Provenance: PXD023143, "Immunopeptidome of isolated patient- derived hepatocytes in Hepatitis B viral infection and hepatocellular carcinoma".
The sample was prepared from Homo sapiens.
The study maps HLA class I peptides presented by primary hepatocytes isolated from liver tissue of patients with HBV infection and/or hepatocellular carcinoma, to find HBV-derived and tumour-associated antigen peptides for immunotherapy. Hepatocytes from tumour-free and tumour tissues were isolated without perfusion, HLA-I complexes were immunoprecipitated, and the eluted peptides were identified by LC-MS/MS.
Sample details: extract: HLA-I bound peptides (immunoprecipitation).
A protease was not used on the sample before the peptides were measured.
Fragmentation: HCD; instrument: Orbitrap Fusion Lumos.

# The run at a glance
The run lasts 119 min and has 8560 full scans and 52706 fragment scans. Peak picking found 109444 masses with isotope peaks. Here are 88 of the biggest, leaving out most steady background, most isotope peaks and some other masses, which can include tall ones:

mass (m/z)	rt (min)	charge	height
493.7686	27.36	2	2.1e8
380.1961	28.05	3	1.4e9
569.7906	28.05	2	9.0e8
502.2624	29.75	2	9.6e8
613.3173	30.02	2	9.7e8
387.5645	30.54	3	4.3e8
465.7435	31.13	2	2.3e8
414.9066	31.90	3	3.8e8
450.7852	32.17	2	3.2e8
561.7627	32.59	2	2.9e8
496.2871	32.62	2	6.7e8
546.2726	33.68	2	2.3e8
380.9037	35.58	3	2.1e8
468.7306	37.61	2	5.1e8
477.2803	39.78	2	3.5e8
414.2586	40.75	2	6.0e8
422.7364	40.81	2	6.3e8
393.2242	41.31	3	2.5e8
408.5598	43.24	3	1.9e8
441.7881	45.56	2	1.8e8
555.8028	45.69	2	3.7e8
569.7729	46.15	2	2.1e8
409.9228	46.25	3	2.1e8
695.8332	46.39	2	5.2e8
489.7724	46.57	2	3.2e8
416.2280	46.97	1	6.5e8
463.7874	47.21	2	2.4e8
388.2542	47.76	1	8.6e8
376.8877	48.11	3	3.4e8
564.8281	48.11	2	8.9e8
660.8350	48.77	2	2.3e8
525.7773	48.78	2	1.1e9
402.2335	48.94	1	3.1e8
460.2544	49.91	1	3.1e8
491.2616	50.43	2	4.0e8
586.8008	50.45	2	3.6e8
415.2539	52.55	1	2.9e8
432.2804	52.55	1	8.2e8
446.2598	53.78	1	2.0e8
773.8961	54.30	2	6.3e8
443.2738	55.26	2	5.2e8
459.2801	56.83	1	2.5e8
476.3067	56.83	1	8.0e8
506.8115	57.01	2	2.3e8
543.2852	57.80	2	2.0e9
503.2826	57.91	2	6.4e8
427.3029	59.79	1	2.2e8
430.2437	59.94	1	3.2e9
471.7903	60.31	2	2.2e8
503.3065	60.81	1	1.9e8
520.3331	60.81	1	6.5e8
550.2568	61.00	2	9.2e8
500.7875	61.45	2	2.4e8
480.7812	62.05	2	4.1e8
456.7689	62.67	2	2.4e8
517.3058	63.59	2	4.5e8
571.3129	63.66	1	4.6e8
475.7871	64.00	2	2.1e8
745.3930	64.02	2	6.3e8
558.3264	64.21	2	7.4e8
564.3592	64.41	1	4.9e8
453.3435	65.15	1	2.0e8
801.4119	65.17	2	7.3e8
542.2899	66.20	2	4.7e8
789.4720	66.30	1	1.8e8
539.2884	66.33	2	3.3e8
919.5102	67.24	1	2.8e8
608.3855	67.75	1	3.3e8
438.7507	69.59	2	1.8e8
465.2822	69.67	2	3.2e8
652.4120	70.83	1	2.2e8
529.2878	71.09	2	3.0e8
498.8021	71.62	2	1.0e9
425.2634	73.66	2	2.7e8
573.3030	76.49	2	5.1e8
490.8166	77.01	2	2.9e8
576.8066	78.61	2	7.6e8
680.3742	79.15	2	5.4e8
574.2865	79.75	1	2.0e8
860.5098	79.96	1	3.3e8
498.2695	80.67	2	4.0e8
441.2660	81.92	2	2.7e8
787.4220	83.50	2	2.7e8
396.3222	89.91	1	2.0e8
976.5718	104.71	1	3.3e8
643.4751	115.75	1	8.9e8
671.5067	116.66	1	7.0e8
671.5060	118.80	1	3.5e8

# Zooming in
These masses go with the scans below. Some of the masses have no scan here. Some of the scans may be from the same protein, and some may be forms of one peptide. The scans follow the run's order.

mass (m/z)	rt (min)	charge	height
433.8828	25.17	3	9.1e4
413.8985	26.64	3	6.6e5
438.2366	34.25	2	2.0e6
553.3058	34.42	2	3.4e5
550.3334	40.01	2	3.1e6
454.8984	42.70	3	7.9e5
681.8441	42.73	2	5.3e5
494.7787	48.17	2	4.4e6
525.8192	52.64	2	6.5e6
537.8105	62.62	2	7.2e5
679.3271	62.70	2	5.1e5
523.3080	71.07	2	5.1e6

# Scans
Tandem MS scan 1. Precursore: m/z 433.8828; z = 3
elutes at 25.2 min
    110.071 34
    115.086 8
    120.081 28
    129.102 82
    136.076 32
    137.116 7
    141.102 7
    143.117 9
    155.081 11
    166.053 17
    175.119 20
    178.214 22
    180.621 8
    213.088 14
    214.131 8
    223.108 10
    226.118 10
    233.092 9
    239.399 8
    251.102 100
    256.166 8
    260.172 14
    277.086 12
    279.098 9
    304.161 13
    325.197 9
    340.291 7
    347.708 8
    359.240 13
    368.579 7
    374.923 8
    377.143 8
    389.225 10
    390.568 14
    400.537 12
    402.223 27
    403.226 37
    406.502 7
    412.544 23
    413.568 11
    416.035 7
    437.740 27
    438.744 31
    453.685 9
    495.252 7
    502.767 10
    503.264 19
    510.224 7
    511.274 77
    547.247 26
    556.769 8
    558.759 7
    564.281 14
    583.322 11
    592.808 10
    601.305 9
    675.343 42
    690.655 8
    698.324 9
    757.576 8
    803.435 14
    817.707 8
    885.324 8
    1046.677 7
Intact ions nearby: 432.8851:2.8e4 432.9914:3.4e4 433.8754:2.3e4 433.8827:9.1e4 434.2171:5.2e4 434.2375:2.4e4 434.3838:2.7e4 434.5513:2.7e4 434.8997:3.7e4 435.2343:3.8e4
Putative IDs:
1) DYFAKKNEER 0.99
Source protein: Lupus La protein (SSB, P05455)
Matched peaks: 120.081 [Imm-F]; 136.076 [Imm-Y]; 175.119 [y1]; 251.102 [a2]; 279.098 [b2]; 304.161 [y2]; 402.223 [y6++]; 437.740 [y7++]; 502.767 [y8-NH3++]; 511.274 [y8++]; 547.247 [y4]; 592.808 [y9++]; 675.343 [y5]; 803.435 [y6]

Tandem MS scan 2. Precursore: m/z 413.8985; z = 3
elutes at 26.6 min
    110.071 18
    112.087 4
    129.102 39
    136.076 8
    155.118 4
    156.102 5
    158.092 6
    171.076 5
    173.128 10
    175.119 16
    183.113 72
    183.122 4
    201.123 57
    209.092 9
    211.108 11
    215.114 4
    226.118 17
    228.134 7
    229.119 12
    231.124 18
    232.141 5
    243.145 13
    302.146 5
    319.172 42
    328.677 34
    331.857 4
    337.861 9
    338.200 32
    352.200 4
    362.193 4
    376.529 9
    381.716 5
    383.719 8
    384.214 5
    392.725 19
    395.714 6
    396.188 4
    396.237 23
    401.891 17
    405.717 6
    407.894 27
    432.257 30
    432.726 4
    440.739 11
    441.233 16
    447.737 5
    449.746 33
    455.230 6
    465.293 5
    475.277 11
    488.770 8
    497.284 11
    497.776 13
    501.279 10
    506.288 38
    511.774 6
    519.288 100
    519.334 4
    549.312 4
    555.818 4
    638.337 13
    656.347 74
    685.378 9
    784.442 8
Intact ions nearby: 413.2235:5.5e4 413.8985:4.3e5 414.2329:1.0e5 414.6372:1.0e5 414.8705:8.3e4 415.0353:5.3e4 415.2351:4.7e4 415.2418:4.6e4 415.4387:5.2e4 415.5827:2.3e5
Putative IDs:
1) EVLNKHSLSGR 0.99
Source protein: Heterogeneous nuclear ribonucleoprotein M (HNRNPM, P52272)
Matched peaks: 110.071 [Imm-H]; 112.087 [Imm-R-NH3]; 158.092 [y1-NH3]; 175.119 [y1]; 201.123 [a2]; 211.108 [b2-H2O]; 215.114 [y2-NH3]; 228.134 [int LN]; 229.119 [b2]; 232.141 [y2]; 243.145 [int NK]; 302.146 [y3-NH3]; 319.172 [y3]; 328.677 [y6++]; 337.861 [y9+++]; 352.200 [b6-H2O++]; 383.719 [y7-H2O++]; 384.214 [y7-NH3++]; 392.725 [y7++]; 395.714 [b7-H2O++]; 407.894 [parent-H2O+++]; 432.257 [y4]; 440.739 [y8-H2O++]; 441.233 [y8-NH3++]; 449.746 [y8++]; 497.284 [y9-H2O++]; 497.776 [y9-NH3++]; 501.279 [y5-H2O]; 506.288 [y9++]; 519.288 [y5]; 555.818 [y10++]; 638.337 [y6-H2O]; 656.347 [y6]; 784.442 [y7]

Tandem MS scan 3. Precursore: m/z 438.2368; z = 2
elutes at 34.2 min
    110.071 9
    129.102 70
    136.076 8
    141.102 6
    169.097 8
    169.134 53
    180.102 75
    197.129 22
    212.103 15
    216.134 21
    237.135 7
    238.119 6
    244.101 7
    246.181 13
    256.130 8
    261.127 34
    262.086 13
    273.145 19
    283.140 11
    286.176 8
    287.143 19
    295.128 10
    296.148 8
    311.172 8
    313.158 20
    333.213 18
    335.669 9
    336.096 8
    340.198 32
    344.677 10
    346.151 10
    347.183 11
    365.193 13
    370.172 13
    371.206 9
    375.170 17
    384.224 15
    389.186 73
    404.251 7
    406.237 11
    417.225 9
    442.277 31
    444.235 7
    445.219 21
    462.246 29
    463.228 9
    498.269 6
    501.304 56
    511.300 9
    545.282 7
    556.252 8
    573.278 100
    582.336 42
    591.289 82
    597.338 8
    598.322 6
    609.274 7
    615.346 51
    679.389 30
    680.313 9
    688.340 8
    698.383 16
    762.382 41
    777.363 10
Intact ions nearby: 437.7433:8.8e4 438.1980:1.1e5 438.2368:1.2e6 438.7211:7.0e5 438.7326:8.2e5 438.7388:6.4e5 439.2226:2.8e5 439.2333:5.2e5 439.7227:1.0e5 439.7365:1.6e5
Putative IDs:
1) IM[Oxidation]NPASKV 0.99
Source protein: Clathrin heavy chain 1 (CLTC, Q00610) (or a close relative)
Matched peaks: 197.129 [b2-CH4SO]; 246.181 [y2]; 261.127 [b2]; 311.172 [b3-CH4SO]; 333.213 [y3]; 375.170 [b3]; 404.251 [y4]; 406.237 [parent-CH4SO++]; 501.304 [y5]; 597.338 [y6-H2O]; 598.322 [y6-NH3]; 615.346 [y6]; 698.383 [y7-CH4SO]; 762.382 [y7]

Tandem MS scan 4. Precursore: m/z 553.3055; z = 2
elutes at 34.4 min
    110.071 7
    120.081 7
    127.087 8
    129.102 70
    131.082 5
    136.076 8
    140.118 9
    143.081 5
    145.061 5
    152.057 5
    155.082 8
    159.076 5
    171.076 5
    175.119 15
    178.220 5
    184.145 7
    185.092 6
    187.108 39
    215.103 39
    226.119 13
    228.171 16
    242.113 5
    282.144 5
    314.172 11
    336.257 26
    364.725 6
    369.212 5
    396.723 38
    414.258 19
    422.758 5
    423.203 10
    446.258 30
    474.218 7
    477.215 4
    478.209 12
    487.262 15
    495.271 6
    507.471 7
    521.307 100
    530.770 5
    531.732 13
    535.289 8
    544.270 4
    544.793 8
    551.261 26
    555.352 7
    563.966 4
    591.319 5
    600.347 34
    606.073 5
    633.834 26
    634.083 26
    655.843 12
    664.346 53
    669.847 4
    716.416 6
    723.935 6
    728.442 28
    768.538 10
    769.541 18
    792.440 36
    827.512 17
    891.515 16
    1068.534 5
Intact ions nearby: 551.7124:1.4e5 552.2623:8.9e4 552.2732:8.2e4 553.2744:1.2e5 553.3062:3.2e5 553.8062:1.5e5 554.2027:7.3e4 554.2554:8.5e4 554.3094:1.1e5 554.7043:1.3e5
Putative IDs:
1) DVVKLQTM[Oxidation]R 0.99
Source protein: Sorting nexin-14 (SNX14, Q9Y5W7)
Matched peaks: 175.119 [y1]; 187.108 [a2]; 215.103 [b2]; 314.172 [b3]; 364.725 [y6-CH4SO++]; 396.723 [y6++]; 414.258 [y7-CH4SO++]; 423.203 [y3]; 446.258 [y7++]; 487.262 [y4-CH4SO]; 521.307 [parent-CH4SO++]; 544.793 [parent-NH3++]; 551.261 [y4]; 555.352 [b5]; 600.347 [y5-CH4SO]; 664.346 [y5]; 728.442 [y6-CH4SO]; 792.440 [y6]; 827.512 [y7-CH4SO]; 891.515 [y7]

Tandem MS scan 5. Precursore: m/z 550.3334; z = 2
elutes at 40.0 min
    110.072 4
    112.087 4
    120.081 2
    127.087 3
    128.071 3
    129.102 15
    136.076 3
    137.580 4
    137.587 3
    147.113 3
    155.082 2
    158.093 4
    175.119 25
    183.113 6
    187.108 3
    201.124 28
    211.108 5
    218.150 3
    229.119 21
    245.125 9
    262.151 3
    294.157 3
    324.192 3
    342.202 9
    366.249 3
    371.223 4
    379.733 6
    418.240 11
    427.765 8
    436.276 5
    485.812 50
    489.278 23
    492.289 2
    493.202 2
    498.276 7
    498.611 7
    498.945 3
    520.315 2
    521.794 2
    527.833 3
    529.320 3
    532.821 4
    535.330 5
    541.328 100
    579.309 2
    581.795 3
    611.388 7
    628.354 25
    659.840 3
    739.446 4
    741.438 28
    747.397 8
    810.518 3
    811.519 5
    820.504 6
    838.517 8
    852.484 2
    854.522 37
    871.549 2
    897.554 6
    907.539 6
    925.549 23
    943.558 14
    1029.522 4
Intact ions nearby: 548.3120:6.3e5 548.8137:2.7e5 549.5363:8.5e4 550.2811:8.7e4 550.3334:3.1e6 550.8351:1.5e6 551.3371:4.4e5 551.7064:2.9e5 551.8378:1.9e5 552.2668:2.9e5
Putative IDs:
1) EVLLRAGVSR 0.99
Source protein: GA-binding protein subunit beta-1 (GABPB1, Q06547) (or a close relative)
Matched peaks: 112.087 [Imm-R-NH3]; 158.093 [y1-NH3]; 175.119 [y1]; 187.108 [int VS]; 201.124 [a2]; 211.108 [b2-H2O]; 229.119 [b2]; 245.125 [y2-NH3]; 262.151 [y2]; 324.192 [b3-H2O]; 342.202 [b3]; 371.223 [y7-NH3++]; 379.733 [y7++]; 418.240 [y4]; 427.765 [y8-NH3++]; 436.276 [y8++]; 485.812 [y9++]; 489.278 [y5]; 541.328 [parent-H2O++]; 611.388 [b5]; 628.354 [y6-NH3]; 739.446 [b7]; 741.438 [y7-NH3]; 810.518 [a8]; 820.504 [b8-H2O]; 838.517 [b8]; 854.522 [y8-NH3]; 871.549 [y8]; 897.554 [a9]; 907.539 [b9-H2O]; 925.549 [b9]

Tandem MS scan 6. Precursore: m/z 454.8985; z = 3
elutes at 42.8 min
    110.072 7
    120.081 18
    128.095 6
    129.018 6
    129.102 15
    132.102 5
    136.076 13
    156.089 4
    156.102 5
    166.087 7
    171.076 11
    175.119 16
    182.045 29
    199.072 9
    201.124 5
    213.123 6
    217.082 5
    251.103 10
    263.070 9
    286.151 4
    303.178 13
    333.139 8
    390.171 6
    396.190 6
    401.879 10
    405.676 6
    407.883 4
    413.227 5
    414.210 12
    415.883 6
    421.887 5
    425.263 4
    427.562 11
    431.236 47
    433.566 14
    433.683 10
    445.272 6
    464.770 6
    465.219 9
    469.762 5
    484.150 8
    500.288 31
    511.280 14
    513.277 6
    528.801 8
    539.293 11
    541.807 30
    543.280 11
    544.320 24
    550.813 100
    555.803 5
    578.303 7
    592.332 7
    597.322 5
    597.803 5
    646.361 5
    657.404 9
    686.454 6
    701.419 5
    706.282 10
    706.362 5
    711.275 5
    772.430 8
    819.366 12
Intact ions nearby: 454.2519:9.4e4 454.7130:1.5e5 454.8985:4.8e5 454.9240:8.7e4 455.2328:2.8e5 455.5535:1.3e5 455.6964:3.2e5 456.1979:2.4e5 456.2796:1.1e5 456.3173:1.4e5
Putative IDs:
1) DM[Oxidation]TARDLLQQR 0.99
Source protein: von Willebrand factor A domain-containing protein 8 (VWA8, A3KMH1)
Matched peaks: 175.119 [y1]; 199.072 [b2-CH4SO]; 263.070 [b2]; 286.151 [y2-NH3]; 303.178 [y2]; 413.227 [y3-H2O]; 414.210 [y3-NH3]; 431.236 [y3]; 433.566 [parent-CH4SO+++]; 464.770 [y7++]; 500.288 [y8++]; 541.807 [y9-H2O++]; 544.320 [y4]; 550.813 [y9++]; 657.404 [y5]; 706.282 [b6]; 772.430 [y6]; 819.366 [b7]

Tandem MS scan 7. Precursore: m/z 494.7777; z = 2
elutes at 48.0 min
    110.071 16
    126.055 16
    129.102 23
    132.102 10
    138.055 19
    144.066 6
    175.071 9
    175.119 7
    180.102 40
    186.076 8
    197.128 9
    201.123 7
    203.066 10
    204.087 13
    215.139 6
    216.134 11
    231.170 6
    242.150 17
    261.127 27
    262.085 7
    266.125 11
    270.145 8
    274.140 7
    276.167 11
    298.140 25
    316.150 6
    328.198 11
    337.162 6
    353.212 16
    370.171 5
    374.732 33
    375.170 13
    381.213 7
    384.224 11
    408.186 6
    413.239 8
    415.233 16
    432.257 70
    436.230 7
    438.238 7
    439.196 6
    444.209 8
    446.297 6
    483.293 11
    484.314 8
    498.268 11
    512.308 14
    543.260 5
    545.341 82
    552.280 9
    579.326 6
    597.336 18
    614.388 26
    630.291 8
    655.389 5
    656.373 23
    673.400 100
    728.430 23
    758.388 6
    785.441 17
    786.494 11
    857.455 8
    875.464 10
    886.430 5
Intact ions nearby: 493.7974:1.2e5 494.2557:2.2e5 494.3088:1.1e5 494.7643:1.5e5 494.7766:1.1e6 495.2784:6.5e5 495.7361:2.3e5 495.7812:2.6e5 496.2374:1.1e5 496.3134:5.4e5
Compared with scan 3, the neutral mass is about 113.08 Da heavier. Recurring here: that scan's b2 and b3. Moved by the same mass: that scan's y3 to 446.297 (y4 here), y5 to 614.388 (y6 here), y6 to 728.430 (y7 here), y7 to 875.464 (y8 here).
Putative IDs:
1) IM[Oxidation]NPASKVI 0.98
Source protein: Clathrin heavy chain 1 (CLTC, Q00610) (or a close relative)
Matched peaks: 132.102 [y1]; 197.128 [b2-CH4SO]; 215.139 [y4-NH3++]; 231.170 [y2]; 261.127 [b2]; 375.170 [b3]; 438.238 [y8++]; 446.297 [y4]; 543.260 [b5]; 614.388 [y6]; 630.291 [b6]; 728.430 [y7]; 758.388 [b7]; 857.455 [b8]; 875.464 [y8]

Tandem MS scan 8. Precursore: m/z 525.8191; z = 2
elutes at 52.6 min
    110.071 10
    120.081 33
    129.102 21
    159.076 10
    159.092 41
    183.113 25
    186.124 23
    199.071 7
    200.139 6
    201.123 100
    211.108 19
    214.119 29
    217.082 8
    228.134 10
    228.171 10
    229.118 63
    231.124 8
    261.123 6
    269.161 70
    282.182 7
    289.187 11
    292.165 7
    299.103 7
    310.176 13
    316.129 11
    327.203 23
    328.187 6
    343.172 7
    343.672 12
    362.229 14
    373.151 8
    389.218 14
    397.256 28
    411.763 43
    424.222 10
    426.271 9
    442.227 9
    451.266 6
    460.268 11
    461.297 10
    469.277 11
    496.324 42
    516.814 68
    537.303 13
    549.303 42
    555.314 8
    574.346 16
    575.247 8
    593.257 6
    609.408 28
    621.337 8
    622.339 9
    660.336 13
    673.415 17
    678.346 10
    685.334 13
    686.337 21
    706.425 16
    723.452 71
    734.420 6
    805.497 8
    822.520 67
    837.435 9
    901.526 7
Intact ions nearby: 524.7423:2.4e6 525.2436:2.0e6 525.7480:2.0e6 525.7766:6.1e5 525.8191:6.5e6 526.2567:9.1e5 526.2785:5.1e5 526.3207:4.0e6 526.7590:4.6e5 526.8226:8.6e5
Putative IDs:
1) EVVNIVKHL 0.99
Source protein: von Willebrand factor A domain-containing protein 8 (VWA8, A3KMH1)
Matched peaks: 110.071 [Imm-H]; 186.124 [int VN-CO]; 200.139 [int NI-CO]; 201.123 [a2]; 211.108 [b2-H2O]; 214.119 [int VN]; 228.134 [int NI]; 228.171 [int VK]; 229.118 [b2]; 269.161 [y2]; 310.176 [b3-H2O]; 327.203 [int VNI]; 328.187 [b3]; 362.229 [y6++]; 397.256 [y3]; 411.763 [y7++]; 424.222 [b4-H2O]; 426.271 [int VVNI]; 442.227 [b4]; 451.266 [b8-H2O++]; 460.268 [b8++]; 461.297 [y8++]; 496.324 [y4]; 516.814 [parent-H2O++]; 537.303 [b5-H2O]; 555.314 [b5]; 609.408 [y5]; 706.425 [y6-NH3]; 723.452 [y6]; 805.497 [y7-NH3]; 822.520 [y7]; 901.526 [b8-H2O]

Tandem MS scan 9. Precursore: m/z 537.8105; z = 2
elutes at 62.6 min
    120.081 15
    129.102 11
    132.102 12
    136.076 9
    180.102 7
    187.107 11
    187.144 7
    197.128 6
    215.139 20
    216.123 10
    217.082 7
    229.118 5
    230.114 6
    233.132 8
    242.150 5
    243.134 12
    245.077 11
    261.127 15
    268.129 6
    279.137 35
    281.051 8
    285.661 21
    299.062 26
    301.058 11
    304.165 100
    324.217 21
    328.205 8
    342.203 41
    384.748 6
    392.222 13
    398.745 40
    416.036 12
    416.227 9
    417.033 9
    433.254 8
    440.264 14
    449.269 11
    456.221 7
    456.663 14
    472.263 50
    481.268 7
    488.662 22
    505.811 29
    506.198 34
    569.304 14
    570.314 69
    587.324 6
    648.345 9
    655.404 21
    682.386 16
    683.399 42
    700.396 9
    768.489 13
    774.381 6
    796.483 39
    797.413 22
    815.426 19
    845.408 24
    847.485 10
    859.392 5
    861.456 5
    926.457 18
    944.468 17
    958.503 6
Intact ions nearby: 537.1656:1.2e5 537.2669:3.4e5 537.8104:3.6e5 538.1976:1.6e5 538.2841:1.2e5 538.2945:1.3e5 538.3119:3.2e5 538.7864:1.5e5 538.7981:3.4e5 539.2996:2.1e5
Putative IDs:
1) RYIHILM[Oxidation]I 0.99
Source protein: Sorting nexin-14 (SNX14, Q9Y5W7)
Matched peaks: 132.102 [y1]; 136.076 [Imm-Y]; 215.139 [y2-CH4SO]; 261.127 [y2-H2O]; 279.137 [y2]; 285.661 [b4++]; 342.203 [b5++]; 392.222 [y3]; 398.745 [b6++]; 416.227 [b3-NH3]; 433.254 [b3]; 472.263 [b7++]; 505.811 [parent-CH4SO++]; 570.314 [b4]; 655.404 [a5]; 683.399 [b5]; 768.489 [a6]; 796.483 [b6]

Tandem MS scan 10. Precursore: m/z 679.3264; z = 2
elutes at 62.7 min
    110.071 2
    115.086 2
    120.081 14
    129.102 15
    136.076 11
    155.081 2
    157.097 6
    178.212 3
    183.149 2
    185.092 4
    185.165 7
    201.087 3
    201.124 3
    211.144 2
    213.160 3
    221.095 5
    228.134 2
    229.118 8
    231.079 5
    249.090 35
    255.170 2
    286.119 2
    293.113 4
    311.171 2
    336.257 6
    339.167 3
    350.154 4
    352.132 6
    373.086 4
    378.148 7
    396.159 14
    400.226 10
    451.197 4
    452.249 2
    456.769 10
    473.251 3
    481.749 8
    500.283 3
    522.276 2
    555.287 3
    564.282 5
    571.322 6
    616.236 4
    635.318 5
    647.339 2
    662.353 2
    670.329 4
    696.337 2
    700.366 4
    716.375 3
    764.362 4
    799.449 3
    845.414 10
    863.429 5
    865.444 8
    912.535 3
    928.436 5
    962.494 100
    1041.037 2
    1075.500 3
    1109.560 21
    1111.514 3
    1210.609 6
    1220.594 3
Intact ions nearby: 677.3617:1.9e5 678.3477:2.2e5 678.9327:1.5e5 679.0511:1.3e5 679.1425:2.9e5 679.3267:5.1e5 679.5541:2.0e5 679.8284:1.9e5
Putative IDs:
1) M[Oxidation]TFPGERIYEV 0.95
Source protein: Protein unc-45 homolog A (UNC45A, Q9H3U1)
Matched peaks: 120.081 [Imm-F]; 136.076 [Imm-Y]; 155.081 [int PG]; 185.092 [b2-CH4SO]; 221.095 [a2]; 229.118 [y2-H2O]; 231.079 [b2-H2O]; 249.090 [b2]; 293.113 [int YE]; 378.148 [b3-H2O]; 396.159 [b3]; 481.749 [y8++]; 555.287 [y9++]; 662.353 [y5-NH3]; 670.329 [parent-H2O++]; 716.375 [int PGERIY]; 865.444 [y7]; 962.494 [y8]; 1109.560 [y9]; 1111.514 [b9]; 1210.609 [y10]

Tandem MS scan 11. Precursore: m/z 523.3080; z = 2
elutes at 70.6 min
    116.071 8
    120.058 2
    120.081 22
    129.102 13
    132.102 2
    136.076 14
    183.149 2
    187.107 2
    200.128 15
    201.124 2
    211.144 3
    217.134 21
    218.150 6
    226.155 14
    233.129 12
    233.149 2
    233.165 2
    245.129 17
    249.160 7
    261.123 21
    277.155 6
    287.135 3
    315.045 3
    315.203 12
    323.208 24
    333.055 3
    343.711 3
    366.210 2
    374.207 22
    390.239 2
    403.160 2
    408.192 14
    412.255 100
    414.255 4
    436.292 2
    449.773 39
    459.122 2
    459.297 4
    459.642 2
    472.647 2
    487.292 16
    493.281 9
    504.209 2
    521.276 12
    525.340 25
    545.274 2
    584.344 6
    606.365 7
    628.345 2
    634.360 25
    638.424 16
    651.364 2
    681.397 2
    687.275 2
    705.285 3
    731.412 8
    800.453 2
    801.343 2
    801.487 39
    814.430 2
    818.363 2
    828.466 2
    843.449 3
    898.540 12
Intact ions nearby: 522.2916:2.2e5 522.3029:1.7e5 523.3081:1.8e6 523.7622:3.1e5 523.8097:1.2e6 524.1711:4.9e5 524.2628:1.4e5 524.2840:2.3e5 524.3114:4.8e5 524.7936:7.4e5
Putative IDs:
1) FPYILPPKA 0.99
Source protein: Sorting nexin-14 (SNX14, Q9Y5W7)
Matched peaks: 120.081 [Imm-F]; 136.076 [Imm-Y]; 183.149 [int LP-CO]; 201.124 [y2-NH3]; 211.144 [int LP]; 217.134 [a2]; 218.150 [y2]; 226.155 [int PK]; 233.129 [int PY-CO]; 245.129 [b2]; 249.160 [int YI-CO]; 261.123 [int PY]; 277.155 [int YI]; 315.203 [y3]; 323.208 [int PPK]; 374.207 [int PYI]; 390.239 [int YIL]; 408.192 [b3]; 412.255 [y4]; 436.292 [int LPPK]; 449.773 [y8++]; 487.292 [int PYIL]; 493.281 [a4]; 521.276 [b4]; 525.340 [y5]; 584.344 [int PYILP]; 606.365 [a5]; 634.360 [b5]; 638.424 [y6]; 681.397 [int PYILPP]; 731.412 [b6]; 801.487 [y7]; 828.466 [b7]; 898.540 [y8]

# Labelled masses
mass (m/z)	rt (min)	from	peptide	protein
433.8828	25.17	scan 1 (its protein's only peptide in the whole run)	DYFAKKNEER	SSB (rests on one peptide)
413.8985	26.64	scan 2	EVLNKHSLSGR	HNRNPM
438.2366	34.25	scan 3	IM[Oxidation]NPASKV	CLTC (or a close relative)
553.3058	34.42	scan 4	DVVKLQTM[Oxidation]R	SNX14
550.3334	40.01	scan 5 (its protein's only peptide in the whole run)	EVLLRAGVSR	GABPB1 (or a close relative) (rests on one peptide)
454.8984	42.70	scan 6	DM[Oxidation]TARDLLQQR	VWA8
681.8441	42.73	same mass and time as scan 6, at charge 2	DM[Oxidation]TARDLLQQR	VWA8
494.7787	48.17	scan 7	IM[Oxidation]NPASKVI	CLTC (or a close relative)
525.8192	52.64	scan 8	EVVNIVKHL	VWA8
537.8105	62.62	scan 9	RYIHILM[Oxidation]I	SNX14
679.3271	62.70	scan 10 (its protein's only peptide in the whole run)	M[Oxidation]TFPGERIYEV	UNC45A (rests on one peptide)
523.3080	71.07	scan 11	FPYILPPKA	SNX14

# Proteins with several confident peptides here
- Scans 3 and 7: 2 peptides of Clathrin heavy chain 1 (CLTC, Q00610). These scans cover residues 72-80 of its 1675 residues. Each could also come from a close relative.
- Scans 4, 9 and 11: 3 peptides of Sorting nexin-14 (SNX14, Q9Y5W7). These scans cover residues 47-54, 252-260 and 429-437 of its 946 residues.
- Scans 6 and 8: 2 peptides of von Willebrand factor A domain-containing protein 8 (VWA8, A3KMH1). These scans cover residues 476-486 and 979-987 of its 1905 residues.